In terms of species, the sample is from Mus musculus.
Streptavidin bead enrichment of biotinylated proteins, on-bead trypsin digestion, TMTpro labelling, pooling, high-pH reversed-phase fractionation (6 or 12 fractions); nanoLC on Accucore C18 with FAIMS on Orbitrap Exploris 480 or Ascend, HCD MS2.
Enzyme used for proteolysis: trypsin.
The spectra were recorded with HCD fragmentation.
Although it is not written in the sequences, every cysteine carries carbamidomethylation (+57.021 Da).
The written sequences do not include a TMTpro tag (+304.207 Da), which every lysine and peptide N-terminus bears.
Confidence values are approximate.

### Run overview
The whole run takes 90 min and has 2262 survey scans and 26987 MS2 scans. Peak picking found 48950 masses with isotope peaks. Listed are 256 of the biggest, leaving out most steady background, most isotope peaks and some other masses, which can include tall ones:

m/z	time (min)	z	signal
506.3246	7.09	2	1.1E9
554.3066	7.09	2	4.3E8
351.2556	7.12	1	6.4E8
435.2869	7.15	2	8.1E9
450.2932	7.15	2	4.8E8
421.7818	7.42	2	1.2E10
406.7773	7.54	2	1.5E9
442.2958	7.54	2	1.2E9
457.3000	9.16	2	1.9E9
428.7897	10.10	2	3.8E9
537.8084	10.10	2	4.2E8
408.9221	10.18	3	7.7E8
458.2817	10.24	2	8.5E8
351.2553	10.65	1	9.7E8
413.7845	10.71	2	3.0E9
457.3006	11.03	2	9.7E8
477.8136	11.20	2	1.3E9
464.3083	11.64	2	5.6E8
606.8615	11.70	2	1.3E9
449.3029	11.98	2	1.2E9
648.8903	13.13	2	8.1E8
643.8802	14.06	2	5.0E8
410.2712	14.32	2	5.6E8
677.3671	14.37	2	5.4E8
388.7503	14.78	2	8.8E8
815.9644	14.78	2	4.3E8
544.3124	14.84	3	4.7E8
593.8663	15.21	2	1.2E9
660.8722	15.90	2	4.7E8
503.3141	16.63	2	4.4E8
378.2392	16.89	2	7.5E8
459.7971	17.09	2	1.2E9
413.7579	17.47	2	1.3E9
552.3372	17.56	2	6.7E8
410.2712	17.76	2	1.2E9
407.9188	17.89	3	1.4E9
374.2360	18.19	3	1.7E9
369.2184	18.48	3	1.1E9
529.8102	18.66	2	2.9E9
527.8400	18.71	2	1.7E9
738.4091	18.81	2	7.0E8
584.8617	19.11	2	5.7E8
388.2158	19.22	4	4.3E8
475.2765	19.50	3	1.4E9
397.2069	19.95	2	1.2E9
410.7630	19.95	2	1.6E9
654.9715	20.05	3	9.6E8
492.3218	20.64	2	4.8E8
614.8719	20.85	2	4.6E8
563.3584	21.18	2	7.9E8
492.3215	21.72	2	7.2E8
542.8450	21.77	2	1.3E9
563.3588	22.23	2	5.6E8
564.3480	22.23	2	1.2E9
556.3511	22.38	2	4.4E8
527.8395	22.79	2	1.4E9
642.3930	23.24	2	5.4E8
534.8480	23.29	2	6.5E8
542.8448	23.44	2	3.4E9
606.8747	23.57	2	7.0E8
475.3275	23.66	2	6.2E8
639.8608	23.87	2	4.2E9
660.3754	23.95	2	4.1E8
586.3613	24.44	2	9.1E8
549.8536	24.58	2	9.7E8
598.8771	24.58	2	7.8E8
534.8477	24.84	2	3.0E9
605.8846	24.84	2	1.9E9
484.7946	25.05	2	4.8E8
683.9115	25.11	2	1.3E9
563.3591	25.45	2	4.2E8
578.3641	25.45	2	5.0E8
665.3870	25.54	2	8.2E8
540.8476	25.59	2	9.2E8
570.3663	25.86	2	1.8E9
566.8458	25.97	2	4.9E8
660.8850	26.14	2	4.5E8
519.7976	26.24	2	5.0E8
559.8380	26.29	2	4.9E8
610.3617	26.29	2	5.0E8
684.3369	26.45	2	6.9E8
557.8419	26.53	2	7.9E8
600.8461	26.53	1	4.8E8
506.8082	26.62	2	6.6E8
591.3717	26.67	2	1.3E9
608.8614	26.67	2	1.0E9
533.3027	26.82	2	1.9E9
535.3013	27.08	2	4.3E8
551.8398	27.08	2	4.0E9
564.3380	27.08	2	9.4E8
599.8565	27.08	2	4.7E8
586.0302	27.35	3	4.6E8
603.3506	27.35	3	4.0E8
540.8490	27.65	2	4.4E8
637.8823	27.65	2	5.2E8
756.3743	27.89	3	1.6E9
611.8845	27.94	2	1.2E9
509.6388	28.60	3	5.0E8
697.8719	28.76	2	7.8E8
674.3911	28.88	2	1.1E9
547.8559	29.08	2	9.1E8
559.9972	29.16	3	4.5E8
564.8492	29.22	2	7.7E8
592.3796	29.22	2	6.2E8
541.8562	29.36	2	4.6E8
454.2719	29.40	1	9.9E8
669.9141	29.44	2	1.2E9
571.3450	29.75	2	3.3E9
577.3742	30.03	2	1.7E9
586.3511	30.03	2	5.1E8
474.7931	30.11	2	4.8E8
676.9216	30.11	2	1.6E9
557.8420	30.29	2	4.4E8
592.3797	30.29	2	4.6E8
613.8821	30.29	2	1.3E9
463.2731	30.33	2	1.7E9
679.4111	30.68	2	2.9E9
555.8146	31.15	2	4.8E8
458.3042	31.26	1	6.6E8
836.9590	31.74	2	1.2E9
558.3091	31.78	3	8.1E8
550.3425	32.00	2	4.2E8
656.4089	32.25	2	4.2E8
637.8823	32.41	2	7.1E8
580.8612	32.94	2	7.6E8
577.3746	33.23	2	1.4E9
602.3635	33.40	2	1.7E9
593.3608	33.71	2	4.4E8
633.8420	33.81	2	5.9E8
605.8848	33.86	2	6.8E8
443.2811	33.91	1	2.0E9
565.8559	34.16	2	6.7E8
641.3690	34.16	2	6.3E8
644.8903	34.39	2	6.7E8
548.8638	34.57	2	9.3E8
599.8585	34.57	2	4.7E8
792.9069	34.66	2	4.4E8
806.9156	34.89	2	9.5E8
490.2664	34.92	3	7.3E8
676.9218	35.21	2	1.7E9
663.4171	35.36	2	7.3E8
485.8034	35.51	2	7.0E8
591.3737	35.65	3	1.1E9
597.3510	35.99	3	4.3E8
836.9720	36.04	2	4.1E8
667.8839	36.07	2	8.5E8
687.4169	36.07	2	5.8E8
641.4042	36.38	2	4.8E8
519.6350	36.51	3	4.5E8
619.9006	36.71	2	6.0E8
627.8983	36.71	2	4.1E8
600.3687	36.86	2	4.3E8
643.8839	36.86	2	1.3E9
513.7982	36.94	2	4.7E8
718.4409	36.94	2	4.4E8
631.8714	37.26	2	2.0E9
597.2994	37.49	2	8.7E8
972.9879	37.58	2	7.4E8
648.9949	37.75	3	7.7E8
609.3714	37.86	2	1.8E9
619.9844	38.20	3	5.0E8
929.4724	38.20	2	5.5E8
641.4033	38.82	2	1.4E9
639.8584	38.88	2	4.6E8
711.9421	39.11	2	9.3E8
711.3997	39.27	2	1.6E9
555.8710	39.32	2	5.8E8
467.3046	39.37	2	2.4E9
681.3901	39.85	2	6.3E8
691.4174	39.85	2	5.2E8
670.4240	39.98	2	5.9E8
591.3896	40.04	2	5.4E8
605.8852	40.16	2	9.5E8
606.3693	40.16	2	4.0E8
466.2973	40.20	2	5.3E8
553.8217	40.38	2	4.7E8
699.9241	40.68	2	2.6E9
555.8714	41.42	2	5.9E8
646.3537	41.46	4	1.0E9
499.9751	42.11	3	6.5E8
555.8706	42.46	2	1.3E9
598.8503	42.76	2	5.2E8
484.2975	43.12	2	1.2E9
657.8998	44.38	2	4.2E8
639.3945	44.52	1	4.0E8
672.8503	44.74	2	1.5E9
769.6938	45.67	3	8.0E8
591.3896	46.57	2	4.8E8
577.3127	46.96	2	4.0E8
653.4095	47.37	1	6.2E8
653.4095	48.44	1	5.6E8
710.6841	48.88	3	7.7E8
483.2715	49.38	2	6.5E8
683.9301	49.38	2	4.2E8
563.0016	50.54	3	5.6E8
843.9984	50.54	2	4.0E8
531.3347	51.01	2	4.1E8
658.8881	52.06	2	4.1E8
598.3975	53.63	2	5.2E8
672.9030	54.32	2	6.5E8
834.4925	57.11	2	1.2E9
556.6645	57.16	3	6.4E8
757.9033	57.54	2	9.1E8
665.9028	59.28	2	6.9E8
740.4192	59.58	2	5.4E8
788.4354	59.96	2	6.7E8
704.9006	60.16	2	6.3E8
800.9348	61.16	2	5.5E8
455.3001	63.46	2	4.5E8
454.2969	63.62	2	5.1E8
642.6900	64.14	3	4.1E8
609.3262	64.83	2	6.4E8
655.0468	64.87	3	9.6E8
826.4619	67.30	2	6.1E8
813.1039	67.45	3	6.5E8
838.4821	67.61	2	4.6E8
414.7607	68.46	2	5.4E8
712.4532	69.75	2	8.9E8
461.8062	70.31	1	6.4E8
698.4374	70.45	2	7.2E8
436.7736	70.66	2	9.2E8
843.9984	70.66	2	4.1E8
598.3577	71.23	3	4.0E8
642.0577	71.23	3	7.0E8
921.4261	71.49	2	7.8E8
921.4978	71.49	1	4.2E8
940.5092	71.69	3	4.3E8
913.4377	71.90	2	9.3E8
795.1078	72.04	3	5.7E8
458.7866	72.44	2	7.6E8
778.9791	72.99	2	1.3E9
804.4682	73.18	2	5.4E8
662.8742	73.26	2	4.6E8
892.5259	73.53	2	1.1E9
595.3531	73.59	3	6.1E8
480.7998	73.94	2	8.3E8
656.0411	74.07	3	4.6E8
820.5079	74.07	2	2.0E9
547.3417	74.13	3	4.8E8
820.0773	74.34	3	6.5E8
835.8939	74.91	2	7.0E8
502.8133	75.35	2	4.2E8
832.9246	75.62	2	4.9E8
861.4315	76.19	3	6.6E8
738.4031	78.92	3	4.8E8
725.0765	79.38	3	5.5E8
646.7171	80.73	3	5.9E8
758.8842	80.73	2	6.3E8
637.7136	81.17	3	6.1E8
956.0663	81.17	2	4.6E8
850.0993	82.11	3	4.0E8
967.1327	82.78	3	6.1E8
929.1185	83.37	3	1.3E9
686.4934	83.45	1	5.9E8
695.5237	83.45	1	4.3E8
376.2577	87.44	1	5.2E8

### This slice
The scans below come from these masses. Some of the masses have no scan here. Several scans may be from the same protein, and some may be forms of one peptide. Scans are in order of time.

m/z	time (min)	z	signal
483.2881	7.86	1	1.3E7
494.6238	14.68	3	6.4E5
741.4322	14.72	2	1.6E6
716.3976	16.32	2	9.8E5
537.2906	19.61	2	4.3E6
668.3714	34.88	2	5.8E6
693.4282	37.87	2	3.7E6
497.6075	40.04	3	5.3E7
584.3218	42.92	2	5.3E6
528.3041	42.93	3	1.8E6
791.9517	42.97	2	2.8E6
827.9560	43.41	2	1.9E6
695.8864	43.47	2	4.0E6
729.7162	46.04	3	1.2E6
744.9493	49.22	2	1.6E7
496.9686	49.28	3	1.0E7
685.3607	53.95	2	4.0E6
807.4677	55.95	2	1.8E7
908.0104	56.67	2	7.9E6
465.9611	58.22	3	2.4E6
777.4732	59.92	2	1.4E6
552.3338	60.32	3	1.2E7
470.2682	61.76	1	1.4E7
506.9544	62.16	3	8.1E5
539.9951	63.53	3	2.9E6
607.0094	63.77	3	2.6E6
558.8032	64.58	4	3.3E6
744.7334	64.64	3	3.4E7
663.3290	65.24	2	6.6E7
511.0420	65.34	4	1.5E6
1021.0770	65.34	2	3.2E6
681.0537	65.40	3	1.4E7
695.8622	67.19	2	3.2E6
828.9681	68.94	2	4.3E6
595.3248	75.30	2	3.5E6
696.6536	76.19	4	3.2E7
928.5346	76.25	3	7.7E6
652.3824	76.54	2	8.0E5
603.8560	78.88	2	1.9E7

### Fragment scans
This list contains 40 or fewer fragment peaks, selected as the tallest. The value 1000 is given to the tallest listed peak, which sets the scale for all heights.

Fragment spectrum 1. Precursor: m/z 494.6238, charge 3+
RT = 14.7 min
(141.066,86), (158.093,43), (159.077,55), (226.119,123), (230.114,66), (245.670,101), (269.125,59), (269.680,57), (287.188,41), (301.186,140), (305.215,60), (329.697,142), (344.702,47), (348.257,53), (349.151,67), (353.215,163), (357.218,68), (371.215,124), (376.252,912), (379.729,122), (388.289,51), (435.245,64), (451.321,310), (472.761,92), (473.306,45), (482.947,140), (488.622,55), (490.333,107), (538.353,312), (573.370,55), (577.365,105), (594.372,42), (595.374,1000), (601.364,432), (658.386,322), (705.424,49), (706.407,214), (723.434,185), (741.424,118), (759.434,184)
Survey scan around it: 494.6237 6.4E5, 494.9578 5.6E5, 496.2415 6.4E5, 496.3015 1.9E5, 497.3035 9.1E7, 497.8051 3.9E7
Putative peptide: APQGTQGSK, probability 0.99
From: Uncharacterized protein C1orf198 homolog (Q8C3W1)
Peak identities: 141.066: int(GT-H2O), 159.077: int(GT), 226.119: int(PQ), 230.114: int(TQ), 269.680: y2 2+, 305.215: intact tag, 348.257: a1, 353.215: y4-H2O 2+, 376.252: b1, 451.321: y1, 473.306: b2, 488.622: p-H2O 3+, 538.353: y2, 573.370: a3, 577.365: y3-H2O, 595.374: y3, 601.364: b3, 658.386: b4, 705.424: y4-H2O, 706.407: y4-NH3, 723.434: y4, 741.424: b5-H2O, 759.434: b5

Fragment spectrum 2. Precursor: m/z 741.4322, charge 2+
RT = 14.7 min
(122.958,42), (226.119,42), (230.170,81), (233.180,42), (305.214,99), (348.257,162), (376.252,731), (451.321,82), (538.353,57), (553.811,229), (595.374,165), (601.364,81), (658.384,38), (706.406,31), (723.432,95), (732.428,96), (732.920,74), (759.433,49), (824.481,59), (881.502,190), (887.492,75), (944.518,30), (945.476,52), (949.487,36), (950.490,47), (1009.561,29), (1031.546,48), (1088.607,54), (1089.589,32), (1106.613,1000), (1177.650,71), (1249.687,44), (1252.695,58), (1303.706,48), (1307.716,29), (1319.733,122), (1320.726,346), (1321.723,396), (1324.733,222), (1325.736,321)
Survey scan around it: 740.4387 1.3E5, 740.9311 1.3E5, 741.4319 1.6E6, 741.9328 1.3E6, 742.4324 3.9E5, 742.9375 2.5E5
The same neutral mass as scan 1, in a different charge state and at about the same time. Shared peaks include scan 1's b1, b3, b4, b5, y1, y2, y3 and y4.
Putative peptide: APQGTQGSK, probability 0.99
From: Uncharacterized protein C1orf198 homolog (Q8C3W1)
Peak identities: 226.119: int(PQ), 305.214: intact tag, 348.257: a1, 376.252: b1, 451.321: y1, 538.353: y2, 553.811: y8 2+, 595.374: y3, 601.364: b3, 658.384: b4, 706.406: y4-NH3, 723.432: y4, 732.428: p-H2O 2+, 732.920: p-NH3 2+, 759.433: b5, 824.481: y5, 881.502: y6, 887.492: b6, 944.518: b7, 1009.561: y7, 1031.546: b8, 1088.607: y8-H2O, 1089.589: y8-NH3, 1106.613: y8

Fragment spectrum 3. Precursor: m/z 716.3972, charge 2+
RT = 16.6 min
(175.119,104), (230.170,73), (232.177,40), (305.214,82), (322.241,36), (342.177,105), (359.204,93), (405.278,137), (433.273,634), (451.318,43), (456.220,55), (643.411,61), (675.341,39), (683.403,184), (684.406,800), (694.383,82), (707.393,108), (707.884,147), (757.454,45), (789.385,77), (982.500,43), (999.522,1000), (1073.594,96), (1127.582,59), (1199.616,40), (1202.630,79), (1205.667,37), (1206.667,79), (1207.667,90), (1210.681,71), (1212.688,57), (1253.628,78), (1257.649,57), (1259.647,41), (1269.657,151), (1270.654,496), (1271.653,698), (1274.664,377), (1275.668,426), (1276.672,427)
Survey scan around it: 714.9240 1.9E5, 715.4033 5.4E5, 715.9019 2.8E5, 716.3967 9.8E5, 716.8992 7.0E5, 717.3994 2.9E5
Putative peptide: QPLNTTNPSR, probability 0.99
From: Microtubule-associated protein 1S (Map1s, Q8C052)
Peak identities: 175.119: y1, 305.214: intact tag, 342.177: y3-NH3, 359.204: y3, 405.278: a1, 433.273: b1, 456.220: y4-NH3, 643.411: b3, 675.341: y6, 707.393: p-H2O 2+, 707.884: p-NH3 2+, 757.454: b4, 789.385: y7, 982.500: y9-NH3, 999.522: y9, 1073.594: b7

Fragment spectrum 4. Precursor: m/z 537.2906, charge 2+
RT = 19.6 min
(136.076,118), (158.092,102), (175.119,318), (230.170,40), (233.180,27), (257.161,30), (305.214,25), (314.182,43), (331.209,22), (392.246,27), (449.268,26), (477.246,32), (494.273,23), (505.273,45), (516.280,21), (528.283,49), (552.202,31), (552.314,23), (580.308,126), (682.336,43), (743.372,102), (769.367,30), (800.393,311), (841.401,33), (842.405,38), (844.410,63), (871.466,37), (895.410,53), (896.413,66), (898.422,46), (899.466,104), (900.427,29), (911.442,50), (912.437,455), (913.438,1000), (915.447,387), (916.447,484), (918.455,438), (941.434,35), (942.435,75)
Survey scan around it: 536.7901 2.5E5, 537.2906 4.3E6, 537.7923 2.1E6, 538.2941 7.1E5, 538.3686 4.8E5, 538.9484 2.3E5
Putative peptide: SGMYGVR, probability 0.99
From: Protein CEBPZOS (Cebpzos, Q8BTE5)
Peak identities: 136.076: imm Y, 158.092: y1-NH3, 175.119: y1, 257.161: y2-NH3, 305.214: intact tag, 314.182: y3-NH3, 331.209: y3, 392.246: b1, 449.268: b2, 477.246: y4-NH3, 494.273: y4, 528.283: p-H2O 2+, 552.314: a3, 580.308: b3, 682.336: y6, 743.372: b4, 800.393: b5, 871.466: a6, 899.466: b6

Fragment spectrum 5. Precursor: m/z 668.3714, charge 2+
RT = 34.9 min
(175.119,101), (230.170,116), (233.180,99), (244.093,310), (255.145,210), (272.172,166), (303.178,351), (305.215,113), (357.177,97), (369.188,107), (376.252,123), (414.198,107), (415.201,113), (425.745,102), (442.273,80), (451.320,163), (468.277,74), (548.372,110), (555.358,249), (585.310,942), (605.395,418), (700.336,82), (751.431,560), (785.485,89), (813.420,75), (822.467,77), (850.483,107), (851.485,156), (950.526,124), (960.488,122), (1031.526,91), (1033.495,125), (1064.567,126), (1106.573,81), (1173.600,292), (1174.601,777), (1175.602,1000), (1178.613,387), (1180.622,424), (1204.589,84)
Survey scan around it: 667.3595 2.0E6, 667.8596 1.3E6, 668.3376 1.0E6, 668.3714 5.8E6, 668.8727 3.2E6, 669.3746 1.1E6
Putative peptide: AFLDAQNPR, probability 0.99
From: Rho guanine nucleotide exchange factor TIAM1 (Tiam1, Q60610)
Peak identities: 175.119: y1, 255.145: y2-NH3, 272.172: y2, 305.215: intact tag, 369.188: y3-NH3, 376.252: b1, 585.310: y5, 700.336: y6, 751.431: b4, 813.420: y7, 822.467: b5, 950.526: b6, 960.488: y8, 1064.567: b7

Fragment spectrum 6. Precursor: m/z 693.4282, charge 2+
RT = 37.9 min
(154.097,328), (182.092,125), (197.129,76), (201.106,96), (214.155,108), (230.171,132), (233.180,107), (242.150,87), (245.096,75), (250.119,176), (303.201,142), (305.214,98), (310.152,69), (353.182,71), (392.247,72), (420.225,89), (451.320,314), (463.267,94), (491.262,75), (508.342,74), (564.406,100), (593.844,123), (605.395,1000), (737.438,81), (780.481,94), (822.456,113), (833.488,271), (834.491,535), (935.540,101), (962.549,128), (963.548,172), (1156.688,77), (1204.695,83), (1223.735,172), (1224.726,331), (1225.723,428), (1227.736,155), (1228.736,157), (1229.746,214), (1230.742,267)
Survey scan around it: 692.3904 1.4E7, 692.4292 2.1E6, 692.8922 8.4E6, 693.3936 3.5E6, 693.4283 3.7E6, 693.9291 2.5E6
Putative peptide: STISEIK, probability 0.85
From: Golgi apparatus protein 1 (Glg1, Q61543)
Peak identities: 305.214: intact tag, 392.247: b1, 451.320: y1, 564.406: y2, 780.481: y4, 822.456: b5, 935.540: b6

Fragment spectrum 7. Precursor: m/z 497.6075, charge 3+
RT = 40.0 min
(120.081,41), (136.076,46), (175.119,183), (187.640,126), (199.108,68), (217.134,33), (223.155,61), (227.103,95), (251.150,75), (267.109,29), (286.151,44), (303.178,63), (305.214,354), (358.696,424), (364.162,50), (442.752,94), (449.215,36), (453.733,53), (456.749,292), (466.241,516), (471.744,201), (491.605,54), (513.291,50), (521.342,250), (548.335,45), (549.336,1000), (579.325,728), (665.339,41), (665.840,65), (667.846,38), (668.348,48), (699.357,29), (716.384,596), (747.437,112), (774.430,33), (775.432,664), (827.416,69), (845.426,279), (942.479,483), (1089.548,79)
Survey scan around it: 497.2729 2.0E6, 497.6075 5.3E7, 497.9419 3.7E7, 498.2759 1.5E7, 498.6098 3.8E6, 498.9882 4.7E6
Putative peptide: PFPEHLYQR, probability 0.99
From: Dihydropyrimidinase-related protein 1 (Crmp1, P97427)
Peak identities: 120.081: imm F, 136.076: imm Y, 175.119: y1, 199.108: int(PE-CO), 223.155: int(HL-CO), 227.103: int(PE), 251.150: int(HL), 267.109: int(EH), 286.151: y2-NH3, 303.178: y2, 305.214: intact tag, 358.696: y5 2+, 364.162: int(PEH), 449.215: y3-NH3, 456.749: b5 2+, 466.241: y3, 471.744: y7 2+, 491.605: p-H2O 3+, 513.291: b6 2+, 521.342: a2, 549.336: b2, 579.325: y4, 699.357: y5-NH3, 716.384: y5, 747.437: a4, 775.432: b4, 827.416: y6-H2O, 845.426: y6, 942.479: y7, 1089.548: y8

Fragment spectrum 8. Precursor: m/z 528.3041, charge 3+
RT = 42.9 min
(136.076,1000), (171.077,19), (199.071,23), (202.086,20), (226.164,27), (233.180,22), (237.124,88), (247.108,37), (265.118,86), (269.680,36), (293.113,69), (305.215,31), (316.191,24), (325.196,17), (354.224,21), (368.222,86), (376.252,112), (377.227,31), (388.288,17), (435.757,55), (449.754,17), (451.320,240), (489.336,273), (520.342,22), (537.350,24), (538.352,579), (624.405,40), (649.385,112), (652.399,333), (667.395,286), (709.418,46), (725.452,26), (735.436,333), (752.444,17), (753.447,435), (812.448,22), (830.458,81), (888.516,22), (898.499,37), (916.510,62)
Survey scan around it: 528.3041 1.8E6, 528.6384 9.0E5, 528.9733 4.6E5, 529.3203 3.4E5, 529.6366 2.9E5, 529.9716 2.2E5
Putative peptide: ALYTYESK, probability 0.99
From: MKIAA0225 protein (Nup205, Q6ZQG1)
Peak identities: 136.076: imm Y, 226.164: y1 2+, 237.124: int(YT-CO), 247.108: int(YT-H2O), 265.118: int(YT), 269.680: y2 2+, 293.113: int(YE), 305.215: intact tag, 325.196: y3-H2O 2+, 376.252: b1, 451.320: y1, 489.336: b2, 520.342: y2-H2O, 538.352: y2, 624.405: a3, 649.385: y3-H2O, 652.399: b3, 667.395: y3, 725.452: a4, 735.436: b4-H2O, 753.447: b4, 812.448: y4-H2O, 830.458: y4, 888.516: a5, 898.499: b5-H2O, 916.510: b5

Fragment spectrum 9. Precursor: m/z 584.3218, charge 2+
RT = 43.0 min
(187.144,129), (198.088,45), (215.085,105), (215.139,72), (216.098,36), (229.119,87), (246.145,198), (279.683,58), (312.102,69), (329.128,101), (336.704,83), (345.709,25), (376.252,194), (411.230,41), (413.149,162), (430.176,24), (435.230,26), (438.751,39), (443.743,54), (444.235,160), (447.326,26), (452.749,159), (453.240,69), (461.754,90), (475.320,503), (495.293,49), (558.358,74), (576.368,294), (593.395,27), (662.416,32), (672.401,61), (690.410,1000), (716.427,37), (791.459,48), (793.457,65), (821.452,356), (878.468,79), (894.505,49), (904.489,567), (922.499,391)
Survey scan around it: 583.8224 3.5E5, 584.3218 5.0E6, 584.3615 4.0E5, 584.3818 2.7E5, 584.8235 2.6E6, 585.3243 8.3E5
Putative peptide: AVTNMTLN, probability 0.99
From: NADH dehydrogenase [ubiquinone] iron-sulfur protein 2, mitochondrial (Ndufs2, Q91WD5)
Peak identities: 187.144: int(TL-CO), 198.088: int(TN-H2O), 215.139: int(TL), 216.098: int(TN), 229.119: y2-NH3, 246.145: y2, 376.252: b1, 447.326: a2, 475.320: b2, 558.358: b3-H2O, 576.368: b3, 662.416: a4, 672.401: b4-H2O, 690.410: b4, 793.457: a5, 821.452: b5, 894.505: a6, 904.489: b6-H2O, 922.499: b6

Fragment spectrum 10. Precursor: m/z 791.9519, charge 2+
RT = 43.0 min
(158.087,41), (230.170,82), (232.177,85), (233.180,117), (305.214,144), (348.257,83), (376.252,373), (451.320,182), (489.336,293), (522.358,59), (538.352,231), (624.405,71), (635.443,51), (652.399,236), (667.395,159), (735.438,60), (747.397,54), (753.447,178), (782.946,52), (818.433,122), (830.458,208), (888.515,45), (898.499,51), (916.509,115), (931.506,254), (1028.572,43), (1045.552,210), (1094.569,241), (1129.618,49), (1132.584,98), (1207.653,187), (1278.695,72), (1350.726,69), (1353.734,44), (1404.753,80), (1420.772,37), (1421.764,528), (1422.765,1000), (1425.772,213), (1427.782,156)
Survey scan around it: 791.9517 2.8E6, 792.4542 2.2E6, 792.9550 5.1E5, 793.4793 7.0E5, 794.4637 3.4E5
The same neutral mass as scan 8, in a different charge state and at about the same time. Shared peaks include scan 8's b2, b3, b4, b5, y1, y2, y3 and y4.
Putative peptide: ALYTYESK, probability 0.99
From: MKIAA0225 protein (Nup205, Q6ZQG1)
Peak identities: 305.214: intact tag, 348.257: a1, 376.252: b1, 451.320: y1, 489.336: b2, 538.352: y2, 624.405: a3, 652.399: b3, 667.395: y3, 735.438: b4-H2O, 753.447: b4, 782.946: p-H2O 2+, 830.458: y4, 888.515: a5, 898.499: b5-H2O, 916.509: b5, 931.506: y5, 1045.552: b6, 1094.569: y6, 1132.584: b7, 1207.653: y7
Likely co-fragmented peptide: EQGQAPITPQQGQALAK, 3+, precursor 791.78. Ions: 522.358: y2, 635.443: y3, 747.397: b4, 818.433: b5, 1028.572: b7, 1129.618: b8

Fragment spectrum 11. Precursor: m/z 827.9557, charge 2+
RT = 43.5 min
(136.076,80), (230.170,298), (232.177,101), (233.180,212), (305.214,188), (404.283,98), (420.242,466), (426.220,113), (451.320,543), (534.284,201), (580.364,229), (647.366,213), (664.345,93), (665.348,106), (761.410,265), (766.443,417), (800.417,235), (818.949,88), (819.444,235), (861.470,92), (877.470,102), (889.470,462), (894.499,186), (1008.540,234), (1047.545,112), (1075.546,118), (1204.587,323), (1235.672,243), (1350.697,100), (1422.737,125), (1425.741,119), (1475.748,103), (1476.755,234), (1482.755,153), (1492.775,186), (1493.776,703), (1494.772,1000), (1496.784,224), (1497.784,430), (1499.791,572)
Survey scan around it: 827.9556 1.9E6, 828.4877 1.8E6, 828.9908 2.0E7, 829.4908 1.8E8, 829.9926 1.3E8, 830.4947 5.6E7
Putative peptide: DNLNQWEK, probability 0.99
From: cAMP and cAMP-inhibited cGMP 3',5'-cyclic phosphodiesterase 10A (Pde10a, Q8CA95)
Peak identities: 305.214: intact tag, 420.242: b1, 451.320: y1, 534.284: b2, 580.364: y2, 647.366: b3, 761.410: b4, 766.443: y3, 818.949: p-H2O 2+, 819.444: p-NH3 2+, 861.470: a5, 877.470: y4-NH3, 889.470: b5, 894.499: y4, 1008.540: y5, 1075.546: b6, 1204.587: b7, 1235.672: y7

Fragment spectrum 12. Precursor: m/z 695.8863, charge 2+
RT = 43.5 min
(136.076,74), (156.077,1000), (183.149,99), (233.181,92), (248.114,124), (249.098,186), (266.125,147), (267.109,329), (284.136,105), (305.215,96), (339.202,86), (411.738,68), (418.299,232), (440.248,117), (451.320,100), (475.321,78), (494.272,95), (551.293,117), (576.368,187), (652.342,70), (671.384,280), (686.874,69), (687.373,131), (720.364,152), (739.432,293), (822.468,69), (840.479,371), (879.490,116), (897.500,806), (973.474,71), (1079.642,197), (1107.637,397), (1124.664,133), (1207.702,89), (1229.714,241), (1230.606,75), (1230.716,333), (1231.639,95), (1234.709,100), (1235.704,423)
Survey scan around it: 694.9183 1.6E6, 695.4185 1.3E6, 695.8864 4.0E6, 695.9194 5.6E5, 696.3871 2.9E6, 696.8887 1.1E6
Putative peptide: IGTYTGPLQH, probability 0.99
From: Cytosolic purine 5'-nucleotidase (Nt5c2, Q3V1L4)
Peak identities: 136.076: imm Y, 156.077: y1, 266.125: y2-H2O, 267.109: y2-NH3, 284.136: y2, 305.215: intact tag, 339.202: int(PLQ), 418.299: b1, 475.321: b2, 494.272: y4, 551.293: y5, 576.368: b3, 652.342: y6, 687.373: p-NH3 2+, 739.432: b4, 822.468: b5-H2O, 840.479: b5, 879.490: b6-H2O, 897.500: b6, 973.474: y9, 1079.642: a8, 1107.637: b8, 1207.702: a9, 1235.704: b9

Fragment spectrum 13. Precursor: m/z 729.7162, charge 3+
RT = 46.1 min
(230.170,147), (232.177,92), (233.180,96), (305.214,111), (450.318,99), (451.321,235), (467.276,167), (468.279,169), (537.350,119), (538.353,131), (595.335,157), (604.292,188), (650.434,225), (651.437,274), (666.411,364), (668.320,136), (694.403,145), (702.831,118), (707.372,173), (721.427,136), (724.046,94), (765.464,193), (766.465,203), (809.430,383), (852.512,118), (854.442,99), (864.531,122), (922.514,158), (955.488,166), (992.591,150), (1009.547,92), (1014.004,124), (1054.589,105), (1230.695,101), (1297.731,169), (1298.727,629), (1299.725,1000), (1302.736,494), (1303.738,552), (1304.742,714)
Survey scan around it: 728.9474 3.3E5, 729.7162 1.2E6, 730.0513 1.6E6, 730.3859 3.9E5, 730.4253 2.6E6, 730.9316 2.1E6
Putative peptide: MVGDFTHDQSVSQK, probability 0.99
From: MKIAA0225 protein (Nup205, Q6ZQG1)
Peak identities: 305.214: intact tag, 451.321: y1, 604.292: b8 2+, 666.411: y3, 668.320: b9 2+, 702.831: b10-H2O 2+, 707.372: b4, 724.046: p-NH3 3+, 852.512: y5, 854.442: b5, 955.488: b6

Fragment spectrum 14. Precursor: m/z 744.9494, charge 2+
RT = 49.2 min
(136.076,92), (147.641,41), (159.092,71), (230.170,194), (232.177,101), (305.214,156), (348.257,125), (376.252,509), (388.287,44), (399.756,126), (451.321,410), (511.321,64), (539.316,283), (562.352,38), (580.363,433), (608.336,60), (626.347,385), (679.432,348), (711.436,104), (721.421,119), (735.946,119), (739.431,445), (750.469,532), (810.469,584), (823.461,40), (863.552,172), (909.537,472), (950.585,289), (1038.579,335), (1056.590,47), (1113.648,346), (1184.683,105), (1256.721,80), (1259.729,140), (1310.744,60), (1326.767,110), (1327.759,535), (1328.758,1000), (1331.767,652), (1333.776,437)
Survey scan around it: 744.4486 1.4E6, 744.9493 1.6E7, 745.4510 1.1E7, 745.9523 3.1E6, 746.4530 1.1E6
Putative peptide: AYSIAVEK, probability 0.99
From: NADH dehydrogenase [ubiquinone] iron-sulfur protein 2, mitochondrial (Ndufs2, Q91WD5)
Peak identities: 136.076: imm Y, 305.214: intact tag, 348.257: a1, 376.252: b1, 451.321: y1, 511.321: a2, 539.316: b2, 562.352: y2-H2O, 580.363: y2, 608.336: b3-H2O, 626.347: b3, 679.432: y3, 711.436: a4, 721.421: b4-H2O, 735.946: p-H2O 2+, 739.431: b4, 750.469: y4, 810.469: b5, 863.552: y5, 909.537: b6, 950.585: y6, 1038.579: b7, 1113.648: y7

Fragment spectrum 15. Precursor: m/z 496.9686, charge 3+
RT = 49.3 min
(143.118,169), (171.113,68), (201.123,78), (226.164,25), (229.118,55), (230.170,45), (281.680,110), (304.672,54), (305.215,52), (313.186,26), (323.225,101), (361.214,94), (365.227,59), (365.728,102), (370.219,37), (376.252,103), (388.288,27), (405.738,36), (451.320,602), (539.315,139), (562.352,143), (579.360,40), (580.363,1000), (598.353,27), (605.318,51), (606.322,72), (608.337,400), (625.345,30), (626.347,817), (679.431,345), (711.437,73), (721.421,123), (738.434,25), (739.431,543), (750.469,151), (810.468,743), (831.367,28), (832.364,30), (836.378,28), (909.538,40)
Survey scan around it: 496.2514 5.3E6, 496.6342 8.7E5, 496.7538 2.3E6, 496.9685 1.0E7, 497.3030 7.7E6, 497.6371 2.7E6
Same neutral mass as scan 14, at another charge and at about the same time. Shared peaks include scan 14's b3, b4, b5, b6, y1, y2, y3 and y4.
Putative peptide: AYSIAVEK, probability 0.99
From: NADH dehydrogenase [ubiquinone] iron-sulfur protein 2, mitochondrial (Ndufs2, Q91WD5)
Peak identities: 143.118: int(AV-CO), 171.113: int(AV), 201.123: int(SI), 226.164: y1 2+, 229.118: int(VE), 281.680: y2-H2O 2+, 305.215: intact tag, 376.252: b1, 451.320: y1, 539.315: b2, 562.352: y2-H2O, 580.363: y2, 598.353: a3, 608.337: b3-H2O, 626.347: b3, 679.431: y3, 711.437: a4, 721.421: b4-H2O, 739.431: b4, 750.469: y4, 810.468: b5, 909.538: b6

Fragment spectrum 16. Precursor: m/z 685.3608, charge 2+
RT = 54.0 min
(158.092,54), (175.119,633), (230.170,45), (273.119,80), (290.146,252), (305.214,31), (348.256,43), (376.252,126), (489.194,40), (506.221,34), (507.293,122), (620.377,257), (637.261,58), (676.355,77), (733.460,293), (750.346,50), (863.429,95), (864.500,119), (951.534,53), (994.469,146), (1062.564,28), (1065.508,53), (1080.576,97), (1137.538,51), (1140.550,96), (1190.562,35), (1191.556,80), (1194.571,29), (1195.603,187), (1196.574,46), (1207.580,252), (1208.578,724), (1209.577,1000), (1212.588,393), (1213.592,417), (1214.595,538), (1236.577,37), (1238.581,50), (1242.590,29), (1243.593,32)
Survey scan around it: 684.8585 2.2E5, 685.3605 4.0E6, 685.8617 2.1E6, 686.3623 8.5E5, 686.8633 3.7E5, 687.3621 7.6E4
Putative peptide: AMLIMSEDR, probability 0.99
From: Trifunctional enzyme subunit beta, mitochondrial (Hadhb, Q99JY0)
Peak identities: 158.092: y1-NH3, 175.119: y1, 273.119: y2-NH3, 290.146: y2, 305.214: intact tag, 348.256: a1, 376.252: b1, 489.194: y4-NH3, 506.221: y4, 507.293: b2, 620.377: b3, 637.261: y5, 676.355: p-H2O 2+, 733.460: b4, 750.346: y6, 863.429: y7, 864.500: b5, 951.534: b6, 994.469: y8, 1062.564: b7-H2O, 1080.576: b7, 1195.603: b8

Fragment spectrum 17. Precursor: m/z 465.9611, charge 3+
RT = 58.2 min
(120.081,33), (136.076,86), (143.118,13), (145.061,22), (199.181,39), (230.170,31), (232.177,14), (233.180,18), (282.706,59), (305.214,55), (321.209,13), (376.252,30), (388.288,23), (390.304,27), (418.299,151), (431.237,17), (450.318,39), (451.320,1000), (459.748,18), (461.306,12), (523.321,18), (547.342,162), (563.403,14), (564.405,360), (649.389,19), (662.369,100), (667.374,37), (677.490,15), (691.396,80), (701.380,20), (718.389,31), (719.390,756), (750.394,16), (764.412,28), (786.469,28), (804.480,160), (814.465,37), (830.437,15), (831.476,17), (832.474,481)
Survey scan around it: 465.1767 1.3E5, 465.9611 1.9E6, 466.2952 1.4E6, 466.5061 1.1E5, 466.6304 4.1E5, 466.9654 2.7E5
Putative peptide: LEDGLIK, probability 0.99
From: Dihydropyrimidinase-related protein 1 (Crmp1, P97427)
Peak identities: 282.706: y2 2+, 305.214: intact tag, 390.304: a1, 418.299: b1, 451.320: y1, 547.342: b2, 564.405: y2, 662.369: b3, 677.490: y3, 691.396: a4, 701.380: b4-H2O, 719.390: b4, 804.480: a5, 814.465: b5-H2O, 832.474: b5

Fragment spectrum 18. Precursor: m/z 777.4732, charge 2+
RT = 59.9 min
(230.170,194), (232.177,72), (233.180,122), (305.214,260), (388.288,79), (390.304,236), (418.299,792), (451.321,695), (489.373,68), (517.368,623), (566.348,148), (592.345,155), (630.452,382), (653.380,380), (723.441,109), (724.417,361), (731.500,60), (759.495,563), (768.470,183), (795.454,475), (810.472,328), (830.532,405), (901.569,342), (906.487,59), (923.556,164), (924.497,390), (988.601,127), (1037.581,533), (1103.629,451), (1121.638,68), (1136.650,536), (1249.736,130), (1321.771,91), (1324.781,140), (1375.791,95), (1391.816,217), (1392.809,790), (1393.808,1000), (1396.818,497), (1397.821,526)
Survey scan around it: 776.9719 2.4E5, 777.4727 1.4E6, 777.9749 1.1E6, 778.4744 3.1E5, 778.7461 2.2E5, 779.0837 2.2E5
Putative peptide: LVLEAASDK, probability 0.99
From: Calmin (Clmn, Q8C5W0)
Peak identities: 305.214: intact tag, 390.304: a1, 418.299: b1, 451.321: y1, 489.373: a2, 517.368: b2, 566.348: y2, 630.452: b3, 653.380: y3, 724.417: y4, 731.500: a4, 759.495: b4, 768.470: p-H2O 2+, 795.454: y5, 830.532: b5, 901.569: b6, 906.487: y6-H2O, 924.497: y6, 988.601: b7, 1037.581: y7, 1103.629: b8, 1136.650: y8

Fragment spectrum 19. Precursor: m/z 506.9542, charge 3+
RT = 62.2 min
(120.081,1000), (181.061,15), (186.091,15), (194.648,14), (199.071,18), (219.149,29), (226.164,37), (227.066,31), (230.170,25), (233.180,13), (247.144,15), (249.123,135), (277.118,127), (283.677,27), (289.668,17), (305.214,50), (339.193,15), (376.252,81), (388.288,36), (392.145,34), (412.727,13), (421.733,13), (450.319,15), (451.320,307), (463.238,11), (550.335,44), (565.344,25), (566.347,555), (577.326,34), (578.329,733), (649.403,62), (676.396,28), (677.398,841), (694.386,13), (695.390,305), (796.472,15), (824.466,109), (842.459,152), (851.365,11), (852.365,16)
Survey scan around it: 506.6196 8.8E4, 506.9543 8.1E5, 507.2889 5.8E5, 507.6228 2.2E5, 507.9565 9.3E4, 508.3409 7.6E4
Putative peptide: AMAVFEDK, probability 0.99
From: Proteasome subunit beta type-7 (Psmb7, P70195)
Peak identities: 120.081: imm F, 219.149: int(VF-CO), 226.164: y1 2+, 247.144: int(VF), 249.123: int(FE-CO), 277.118: int(FE), 283.677: y2 2+, 305.214: intact tag, 339.193: y3-H2O 2+, 376.252: b1, 392.145: int(FED), 412.727: y4-H2O 2+, 421.733: y4 2+, 451.320: y1, 550.335: a3, 566.347: y2, 578.329: b3, 649.403: a4, 677.398: b4, 695.390: y3, 796.472: a5, 824.466: b5, 842.459: y4

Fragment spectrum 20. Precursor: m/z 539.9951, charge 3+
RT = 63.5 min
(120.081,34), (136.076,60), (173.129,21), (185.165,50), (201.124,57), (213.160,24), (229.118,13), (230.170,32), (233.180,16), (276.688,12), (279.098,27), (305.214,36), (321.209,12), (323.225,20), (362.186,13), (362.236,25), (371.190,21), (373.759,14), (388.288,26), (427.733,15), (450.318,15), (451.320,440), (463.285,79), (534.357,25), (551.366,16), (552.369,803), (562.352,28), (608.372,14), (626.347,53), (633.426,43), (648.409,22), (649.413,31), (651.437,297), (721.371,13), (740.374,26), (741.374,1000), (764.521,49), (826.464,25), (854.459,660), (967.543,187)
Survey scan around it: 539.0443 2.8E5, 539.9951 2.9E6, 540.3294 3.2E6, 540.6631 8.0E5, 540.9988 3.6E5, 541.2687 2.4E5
Putative peptide: GTYDILVTK, probability 0.99
From: cAMP-dependent protein kinase type II-alpha regulatory subunit (Prkar2a, P12367)
Peak identities: 136.076: imm Y, 173.129: int(VT-CO), 185.165: int(LV-CO), 201.124: int(VT), 213.160: int(LV), 229.118: int(DI), 276.688: y2 2+, 279.098: int(YD), 305.214: intact tag, 362.236: b1, 373.759: y4-H2O 2+, 451.320: y1, 463.285: b2, 534.357: y2-H2O, 552.369: y2, 626.347: b3, 633.426: y3-H2O, 651.437: y3, 741.374: b4, 764.521: y4, 826.464: a5, 854.459: b5, 967.543: b6

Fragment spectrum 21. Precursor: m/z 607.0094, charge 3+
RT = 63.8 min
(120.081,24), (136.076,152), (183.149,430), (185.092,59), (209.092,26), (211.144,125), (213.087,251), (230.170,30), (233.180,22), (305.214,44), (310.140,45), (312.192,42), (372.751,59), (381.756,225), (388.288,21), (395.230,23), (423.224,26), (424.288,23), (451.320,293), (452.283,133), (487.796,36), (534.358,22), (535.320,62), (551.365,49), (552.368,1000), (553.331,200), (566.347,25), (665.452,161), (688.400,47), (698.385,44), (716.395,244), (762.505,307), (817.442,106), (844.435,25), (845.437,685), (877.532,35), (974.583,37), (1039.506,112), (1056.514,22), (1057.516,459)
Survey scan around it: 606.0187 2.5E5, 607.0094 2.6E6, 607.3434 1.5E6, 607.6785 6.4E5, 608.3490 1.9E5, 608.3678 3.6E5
Putative peptide: FTYEPDPITK, probability 0.99
From: Signal transducer and activator of transcription 1 (Stat1, P42225)
Peak identities: 120.081: imm F, 136.076: imm Y, 183.149: int(PI-CO), 185.092: int(PD-CO), 211.144: int(PI), 213.087: int(PD), 305.214: intact tag, 310.140: int(PDP), 312.192: int(PIT), 372.751: y4-H2O 2+, 381.756: y4 2+, 423.224: int(PDPI), 424.288: a1, 451.320: y1, 452.283: b1, 487.796: y6 2+, 534.358: y2-H2O, 535.320: b2-H2O, 552.368: y2, 553.331: b2, 665.452: y3, 688.400: a3, 698.385: b3-H2O, 716.395: b3, 762.505: y4, 817.442: a4, 845.437: b4, 877.532: y5, 974.583: y6, 1039.506: b6-H2O, 1057.516: b6

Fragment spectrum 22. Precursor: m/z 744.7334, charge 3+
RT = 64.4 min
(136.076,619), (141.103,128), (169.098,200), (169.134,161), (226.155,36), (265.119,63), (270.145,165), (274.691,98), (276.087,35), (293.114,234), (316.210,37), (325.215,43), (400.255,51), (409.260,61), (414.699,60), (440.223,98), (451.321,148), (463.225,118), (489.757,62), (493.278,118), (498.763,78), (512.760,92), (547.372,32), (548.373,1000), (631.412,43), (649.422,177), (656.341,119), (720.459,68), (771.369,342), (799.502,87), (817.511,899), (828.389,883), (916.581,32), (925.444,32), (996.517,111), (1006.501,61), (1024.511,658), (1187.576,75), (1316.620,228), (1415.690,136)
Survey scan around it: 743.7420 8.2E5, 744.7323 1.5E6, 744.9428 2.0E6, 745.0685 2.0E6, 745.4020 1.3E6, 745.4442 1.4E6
Putative peptide: GMYDGPVYEVPATPK, probability 0.99
From: Dihydropyrimidinase-related protein 1 (Crmp1, P97427)
Peak identities: 136.076: imm Y, 141.103: int(PA-CO), 169.098: int(PA), 265.119: int(YE-CO), 270.145: int(PAT), 274.691: y2 2+, 293.114: int(YE), 316.210: y3-H2O 2+, 325.215: y3 2+, 400.255: y5-H2O 2+, 409.260: y5 2+, 451.321: y1, 493.278: b2, 548.373: y2, 631.412: y3-H2O, 649.422: y3, 656.341: b3, 720.459: y4, 771.369: b4, 799.502: y5-H2O, 817.511: y5, 828.389: b5, 916.581: y6, 925.444: b6, 996.517: a7, 1006.501: b7-H2O, 1024.511: b7, 1187.576: b8, 1316.620: b9, 1415.690: b10

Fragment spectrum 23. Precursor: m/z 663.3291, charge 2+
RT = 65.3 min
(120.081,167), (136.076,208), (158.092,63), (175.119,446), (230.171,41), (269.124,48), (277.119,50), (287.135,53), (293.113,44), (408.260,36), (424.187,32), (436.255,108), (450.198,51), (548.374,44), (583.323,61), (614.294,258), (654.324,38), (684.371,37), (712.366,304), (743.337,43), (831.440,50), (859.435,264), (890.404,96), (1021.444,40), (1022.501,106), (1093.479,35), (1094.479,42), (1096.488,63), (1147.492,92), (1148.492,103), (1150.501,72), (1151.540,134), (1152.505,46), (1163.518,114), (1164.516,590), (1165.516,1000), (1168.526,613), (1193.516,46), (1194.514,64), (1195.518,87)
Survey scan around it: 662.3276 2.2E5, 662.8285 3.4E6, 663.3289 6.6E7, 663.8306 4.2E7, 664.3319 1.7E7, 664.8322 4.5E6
Putative peptide: MFEFYER, probability 0.99
From: NADH dehydrogenase [ubiquinone] iron-sulfur protein 2, mitochondrial (Ndufs2, Q91WD5)
Peak identities: 120.081: imm F, 136.076: imm Y, 158.092: y1-NH3, 175.119: y1, 277.119: int(FE), 287.135: y2-NH3, 293.113: int(YE), 408.260: a1, 424.187: int(FEF), 436.255: b1, 450.198: y3-NH3, 583.323: b2, 614.294: y4, 654.324: p-H2O 2+, 684.371: a3, 712.366: b3, 743.337: y5, 831.440: a4, 859.435: b4, 890.404: y6, 1022.501: b5, 1151.540: b6

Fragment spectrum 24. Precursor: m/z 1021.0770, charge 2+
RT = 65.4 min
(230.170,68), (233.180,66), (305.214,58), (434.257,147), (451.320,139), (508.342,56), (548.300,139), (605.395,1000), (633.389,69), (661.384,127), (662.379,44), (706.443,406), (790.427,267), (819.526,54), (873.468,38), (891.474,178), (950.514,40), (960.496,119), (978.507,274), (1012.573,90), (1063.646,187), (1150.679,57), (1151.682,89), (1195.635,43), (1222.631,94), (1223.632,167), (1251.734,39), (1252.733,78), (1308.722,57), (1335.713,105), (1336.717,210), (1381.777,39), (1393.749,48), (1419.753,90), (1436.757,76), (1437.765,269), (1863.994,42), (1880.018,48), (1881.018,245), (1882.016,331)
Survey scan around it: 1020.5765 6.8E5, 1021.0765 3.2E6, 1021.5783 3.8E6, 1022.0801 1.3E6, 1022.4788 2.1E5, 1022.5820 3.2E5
Putative peptide: ENLETSPFITPGK, probability 0.99
From: Rho GTPase-activating protein 35 (Arhgap35, Q91YM2)
Peak identities: 305.214: intact tag, 434.257: b1, 451.320: y1, 508.342: y2, 548.300: b2, 605.395: y3, 633.389: a3, 661.384: b3, 706.443: y4, 790.427: b4, 819.526: y5, 873.468: b5-H2O, 891.474: b5, 950.514: a6, 960.496: b6-H2O, 978.507: b6, 1012.573: p-NH3 2+, 1063.646: y7, 1150.679: y8, 1222.631: b8, 1251.734: y9, 1335.713: b9, 1436.757: b10

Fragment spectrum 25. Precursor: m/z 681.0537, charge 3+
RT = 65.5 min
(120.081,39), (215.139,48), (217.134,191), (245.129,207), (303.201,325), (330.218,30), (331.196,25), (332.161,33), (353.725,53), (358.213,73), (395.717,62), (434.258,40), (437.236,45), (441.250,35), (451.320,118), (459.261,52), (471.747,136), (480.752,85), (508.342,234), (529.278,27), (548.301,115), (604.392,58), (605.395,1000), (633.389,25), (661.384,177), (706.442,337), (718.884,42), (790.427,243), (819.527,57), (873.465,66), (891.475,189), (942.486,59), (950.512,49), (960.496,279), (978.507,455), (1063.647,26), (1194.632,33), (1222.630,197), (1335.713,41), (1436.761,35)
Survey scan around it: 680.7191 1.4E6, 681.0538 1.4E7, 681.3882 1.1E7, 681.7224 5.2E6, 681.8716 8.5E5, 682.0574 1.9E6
Same neutral mass as scan 24, at another charge and at about the same time. The peaks in common include scan 24's b9, b10, y1, y2, y3, y4, y5 and y7.
Putative peptide: ENLETSPFITPGK, probability 0.99
From: Rho GTPase-activating protein 35 (Arhgap35, Q91YM2)
Peak identities: 120.081: imm F, 215.139: int(IT), 217.134: int(PF-CO), 245.129: int(PF), 303.201: y3 2+, 332.161: int(SPF), 353.725: y4 2+, 358.213: int(PFI), 434.258: b1, 451.320: y1, 459.261: int(PFIT), 508.342: y2, 548.301: b2, 605.395: y3, 633.389: a3, 661.384: b3, 706.442: y4, 790.427: b4, 819.527: y5, 873.465: b5-H2O, 891.475: b5, 950.512: a6, 960.496: b6-H2O, 978.507: b6, 1063.647: y7, 1194.632: a8, 1222.630: b8, 1335.713: b9, 1436.761: b10

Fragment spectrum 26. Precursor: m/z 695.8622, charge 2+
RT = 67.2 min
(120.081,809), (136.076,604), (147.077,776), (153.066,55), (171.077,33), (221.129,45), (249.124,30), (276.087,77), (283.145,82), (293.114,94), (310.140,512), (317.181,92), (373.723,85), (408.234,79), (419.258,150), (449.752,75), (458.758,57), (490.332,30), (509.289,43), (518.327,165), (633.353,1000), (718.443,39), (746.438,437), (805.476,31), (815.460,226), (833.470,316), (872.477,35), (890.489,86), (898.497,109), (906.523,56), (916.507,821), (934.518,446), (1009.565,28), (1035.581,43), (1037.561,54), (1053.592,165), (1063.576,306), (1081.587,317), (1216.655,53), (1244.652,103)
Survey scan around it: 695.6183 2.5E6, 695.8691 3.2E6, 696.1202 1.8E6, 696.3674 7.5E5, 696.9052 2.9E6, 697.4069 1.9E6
Putative peptide: NVDLSTFYQ, probability 0.99
From: Mitochondrial import receptor subunit TOM70 (Tomm70, Q9CZW5)
Peak identities: 120.081: imm F, 136.076: imm Y, 147.077: y1, 221.129: int(TF-CO), 249.124: int(TF), 293.114: y2-NH3, 310.140: y2, 419.258: b1, 490.332: a2, 518.327: b2, 633.353: b3, 718.443: a4, 746.438: b4, 805.476: a5, 815.460: b5-H2O, 833.470: b5, 906.523: a6, 916.507: b6-H2O, 934.518: b6, 1053.592: a7, 1063.576: b7-H2O, 1081.587: b7, 1216.655: a8, 1244.652: b8

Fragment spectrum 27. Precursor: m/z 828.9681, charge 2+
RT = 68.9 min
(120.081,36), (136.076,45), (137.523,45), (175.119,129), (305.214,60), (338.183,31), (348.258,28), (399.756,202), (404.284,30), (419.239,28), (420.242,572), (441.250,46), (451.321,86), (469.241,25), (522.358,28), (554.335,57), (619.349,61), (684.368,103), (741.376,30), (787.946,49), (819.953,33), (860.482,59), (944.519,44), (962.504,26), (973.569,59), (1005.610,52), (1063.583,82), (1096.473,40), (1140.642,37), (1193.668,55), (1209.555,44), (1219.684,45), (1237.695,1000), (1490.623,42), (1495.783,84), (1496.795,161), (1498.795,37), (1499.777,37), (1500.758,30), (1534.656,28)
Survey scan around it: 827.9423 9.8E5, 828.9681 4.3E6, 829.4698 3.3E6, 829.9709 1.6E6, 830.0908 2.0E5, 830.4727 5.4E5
Putative peptide: DPPVFIPTPVDR, probability 0.99
From: MKIAA0225 protein (Nup205, Q6ZQG1)
Peak identities: 120.081: imm F, 175.119: y1, 305.214: intact tag, 420.242: b1, 441.250: int(PPVF), 469.241: y4-NH3, 554.335: int(PPVFI), 619.349: y11 2+, 684.368: y6, 860.482: b5, 944.519: y8, 973.569: b6, 1140.642: y10, 1219.684: y11-H2O, 1237.695: y11

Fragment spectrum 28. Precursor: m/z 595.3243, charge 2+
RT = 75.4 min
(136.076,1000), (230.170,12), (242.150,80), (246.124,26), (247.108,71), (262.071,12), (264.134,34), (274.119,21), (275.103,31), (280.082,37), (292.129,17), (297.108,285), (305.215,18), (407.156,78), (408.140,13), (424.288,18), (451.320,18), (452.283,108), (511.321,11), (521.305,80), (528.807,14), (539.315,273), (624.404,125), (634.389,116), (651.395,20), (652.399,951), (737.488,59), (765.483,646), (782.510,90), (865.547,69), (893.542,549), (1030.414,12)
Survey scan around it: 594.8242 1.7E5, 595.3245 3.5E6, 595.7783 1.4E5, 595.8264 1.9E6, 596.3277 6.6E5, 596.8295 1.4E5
Putative peptide: FSLLQYD, probability 0.98
From: Adenine phosphoribosyltransferase (Aprt, P08030)
Peak identities: 136.076: imm Y, 242.150: int(LQ), 264.134: int(QY-CO), 292.129: int(QY), 297.108: y2, 305.215: intact tag, 407.156: y3-H2O, 408.140: y3-NH3, 424.288: a1, 452.283: b1, 511.321: a2, 521.305: b2-H2O, 539.315: b2, 624.404: a3, 634.389: b3-H2O, 652.399: b3, 737.488: a4, 765.483: b4, 865.547: a5, 893.542: b5

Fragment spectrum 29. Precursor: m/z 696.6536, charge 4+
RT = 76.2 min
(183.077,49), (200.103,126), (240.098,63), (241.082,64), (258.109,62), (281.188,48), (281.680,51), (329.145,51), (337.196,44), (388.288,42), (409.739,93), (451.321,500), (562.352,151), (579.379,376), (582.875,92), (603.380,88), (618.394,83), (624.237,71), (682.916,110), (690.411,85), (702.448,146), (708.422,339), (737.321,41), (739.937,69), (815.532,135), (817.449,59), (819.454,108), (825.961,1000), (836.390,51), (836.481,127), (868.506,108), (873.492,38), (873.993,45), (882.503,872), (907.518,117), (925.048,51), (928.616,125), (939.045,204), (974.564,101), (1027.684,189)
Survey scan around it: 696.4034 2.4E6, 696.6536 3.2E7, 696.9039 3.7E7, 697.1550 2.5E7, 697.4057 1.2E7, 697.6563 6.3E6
Putative peptide: GLGAVILVHAENGDLIAQEQK, probability 0.99
From: Dihydropyrimidinase-related protein 1 (Crmp1, P97427)
Peak identities: 200.103: int(AQ), 240.098: int(QE-H2O), 258.109: int(QE), 281.680: y2-NH3 2+, 329.145: int(AQE), 409.739: y4-H2O 2+, 451.321: y1, 562.352: y2-NH3, 579.379: y2, 582.875: b9 2+, 603.380: b4, 618.394: b10 2+, 682.916: b11 2+, 690.411: y3-H2O, 702.448: b5, 708.422: y3, 739.937: b12 2+, 815.532: b6, 817.449: b14-NH3 2+, 819.454: y4-NH3, 825.961: b14 2+, 836.481: y4, 873.492: b15-H2O 2+, 873.993: b15-NH3 2+, 882.503: b15 2+, 907.518: y5, 928.616: b7, 939.045: b16 2+, 974.564: b17 2+, 1027.684: b8

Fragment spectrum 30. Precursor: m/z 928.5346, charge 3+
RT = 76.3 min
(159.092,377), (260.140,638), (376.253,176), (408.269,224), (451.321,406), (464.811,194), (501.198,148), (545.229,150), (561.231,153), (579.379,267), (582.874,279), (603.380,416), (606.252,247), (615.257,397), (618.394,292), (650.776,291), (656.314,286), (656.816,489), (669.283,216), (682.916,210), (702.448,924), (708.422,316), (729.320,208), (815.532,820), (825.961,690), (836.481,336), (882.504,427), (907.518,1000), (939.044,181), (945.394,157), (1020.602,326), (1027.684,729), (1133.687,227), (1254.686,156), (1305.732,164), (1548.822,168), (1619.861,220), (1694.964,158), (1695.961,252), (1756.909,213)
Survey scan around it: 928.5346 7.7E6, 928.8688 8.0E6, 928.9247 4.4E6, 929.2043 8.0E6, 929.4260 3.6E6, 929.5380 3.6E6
Same neutral mass as scan 29, at another charge and at about the same time. Shared peaks include that scan's b14 2+, b15 2+, b16 2+, y1, y2, y3, y4 and y5.
Putative peptide: GLGAVILVHAENGDLIAQEQK, probability 0.99
From: Dihydropyrimidinase-related protein 1 (Crmp1, P97427)
Peak identities: 451.321: y1, 579.379: y2, 582.874: b9 2+, 603.380: b4, 618.394: b10 2+, 682.916: b11 2+, 702.448: b5, 708.422: y3, 815.532: b6, 825.961: b14 2+, 836.481: y4, 882.504: b15 2+, 907.518: y5, 939.044: b16 2+, 1020.602: y6, 1027.684: b8, 1133.687: y7, 1305.732: y9, 1548.822: y11, 1619.861: y12, 1756.909: y13

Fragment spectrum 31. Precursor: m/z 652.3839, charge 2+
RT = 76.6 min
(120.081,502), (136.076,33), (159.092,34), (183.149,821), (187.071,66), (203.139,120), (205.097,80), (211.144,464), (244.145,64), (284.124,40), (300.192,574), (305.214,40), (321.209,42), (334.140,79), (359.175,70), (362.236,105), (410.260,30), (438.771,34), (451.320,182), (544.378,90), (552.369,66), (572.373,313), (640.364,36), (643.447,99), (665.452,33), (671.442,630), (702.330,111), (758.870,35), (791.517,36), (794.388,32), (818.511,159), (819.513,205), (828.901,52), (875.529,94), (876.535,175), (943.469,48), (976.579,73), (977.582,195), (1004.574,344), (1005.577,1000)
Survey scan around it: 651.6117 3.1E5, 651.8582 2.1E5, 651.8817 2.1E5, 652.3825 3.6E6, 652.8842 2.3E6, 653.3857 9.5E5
Putative peptide: GPLVFGEPIA, probability 0.99
From: Dihydropyrimidinase-related protein 1 (Crmp1, P97427)
Peak identities: 120.081: imm F, 183.149: int(PL-CO), 187.071: int(GE), 203.139: y2, 205.097: int(FG), 211.144: int(PL), 284.124: int(GEP), 300.192: y3, 305.214: intact tag, 334.140: int(FGE), 362.236: b1, 544.378: a3, 572.373: b3, 643.447: a4, 671.442: b4, 818.511: b5, 875.529: b6, 976.579: a7, 1004.574: b7

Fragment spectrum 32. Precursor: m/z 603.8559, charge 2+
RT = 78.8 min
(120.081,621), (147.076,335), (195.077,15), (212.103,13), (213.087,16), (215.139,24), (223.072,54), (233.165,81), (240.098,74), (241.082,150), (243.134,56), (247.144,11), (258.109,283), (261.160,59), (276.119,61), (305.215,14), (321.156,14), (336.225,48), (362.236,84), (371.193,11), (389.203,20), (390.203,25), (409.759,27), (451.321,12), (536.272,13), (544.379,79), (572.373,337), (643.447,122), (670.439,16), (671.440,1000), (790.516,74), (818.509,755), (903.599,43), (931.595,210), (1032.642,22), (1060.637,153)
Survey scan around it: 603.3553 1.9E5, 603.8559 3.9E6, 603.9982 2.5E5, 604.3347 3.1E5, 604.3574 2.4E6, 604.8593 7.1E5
Putative peptide: GPLVFLEQ, probability 0.99
From: Serine--tRNA ligase, cytoplasmic (Sars1, P26638)
Peak identities: 120.081: imm F, 147.076: y1, 215.139: int(LE-CO), 233.165: int(FL-CO), 243.134: int(LE), 247.144: int(VF), 258.109: y2-H2O, 261.160: int(FL), 276.119: y2, 305.215: intact tag, 362.236: b1, 371.193: y3-H2O, 389.203: y3, 390.203: int(FLE), 536.272: y4, 544.379: a3, 572.373: b3, 643.447: a4, 671.440: b4, 790.516: a5, 818.509: b5, 903.599: a6, 931.595: b6, 1032.642: a7, 1060.637: b7

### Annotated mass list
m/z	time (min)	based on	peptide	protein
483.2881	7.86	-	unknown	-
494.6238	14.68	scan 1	APQGTQGSK	Uncharacterized protein C1orf198 homolog (Q8C3W1)
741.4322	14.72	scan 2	APQGTQGSK	Uncharacterized protein C1orf198 homolog (Q8C3W1)
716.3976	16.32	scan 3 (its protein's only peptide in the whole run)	QPLNTTNPSR	Map1s (rests on one peptide)
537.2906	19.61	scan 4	SGMYGVR	Cebpzos
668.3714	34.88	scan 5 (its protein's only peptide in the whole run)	AFLDAQNPR	Tiam1 (rests on one peptide)
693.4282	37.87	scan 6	STISEIK	Glg1
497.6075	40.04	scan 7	PFPEHLYQR	Crmp1
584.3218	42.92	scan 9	AVTNMTLN	Ndufs2
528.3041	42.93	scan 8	ALYTYESK	Nup205
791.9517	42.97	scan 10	ALYTYESK	Nup205
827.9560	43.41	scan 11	DNLNQWEK	Pde10a
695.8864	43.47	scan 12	IGTYTGPLQH	Nt5c2
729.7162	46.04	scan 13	MVGDFTHDQSVSQK	Nup205
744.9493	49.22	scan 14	AYSIAVEK	Ndufs2
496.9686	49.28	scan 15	AYSIAVEK	Ndufs2
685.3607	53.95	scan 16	AMLIMSEDR	Hadhb
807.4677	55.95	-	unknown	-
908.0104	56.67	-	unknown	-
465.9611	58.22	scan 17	LEDGLIK	Crmp1
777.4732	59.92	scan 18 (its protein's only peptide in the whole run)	LVLEAASDK	Clmn (rests on one peptide)
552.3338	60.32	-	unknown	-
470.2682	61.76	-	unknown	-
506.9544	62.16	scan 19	AMAVFEDK	Psmb7
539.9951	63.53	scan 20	GTYDILVTK	Prkar2a
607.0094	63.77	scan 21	FTYEPDPITK	Stat1
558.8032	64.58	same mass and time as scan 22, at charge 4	GMYDGPVYEVPATPK	Crmp1
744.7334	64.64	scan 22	GMYDGPVYEVPATPK	Crmp1
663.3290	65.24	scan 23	MFEFYER	Ndufs2
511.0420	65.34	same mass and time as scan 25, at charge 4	ENLETSPFITPGK	Arhgap35
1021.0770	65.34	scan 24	ENLETSPFITPGK	Arhgap35
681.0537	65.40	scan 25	ENLETSPFITPGK	Arhgap35
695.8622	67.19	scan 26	NVDLSTFYQ	Tomm70
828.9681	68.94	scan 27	DPPVFIPTPVDR	Nup205
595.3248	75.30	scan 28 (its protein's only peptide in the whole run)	FSLLQYD	Aprt (rests on one peptide)
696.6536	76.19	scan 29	GLGAVILVHAENGDLIAQEQK	Crmp1
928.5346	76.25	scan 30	GLGAVILVHAENGDLIAQEQK	Crmp1
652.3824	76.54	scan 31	GPLVFGEPIA	Crmp1
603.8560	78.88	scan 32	GPLVFLEQ	Sars1

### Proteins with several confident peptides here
- Scans 7, 17, 22, 29, 30 and 31: 5 peptides of Dihydropyrimidinase-related protein 1 (Crmp1, P97427). These scans cover residues 37-43, 190-210, 271-280, 473-481 and 497-511 of its 572 residues.
- Scans 8, 10, 13 and 27: 3 peptides of MKIAA0225 protein (Nup205, Q6ZQG1). These scans cover residues 992-1005, 1608-1615 and 1663-1674 of its 2067 residues.
- Scans 9, 14, 15 and 23: 3 peptides of NADH dehydrogenase [ubiquinone] iron-sulfur protein 2, mitochondrial (Ndufs2, Q91WD5). These scans cover residues 76-83, 150-157 and 210-216 of its 463 residues.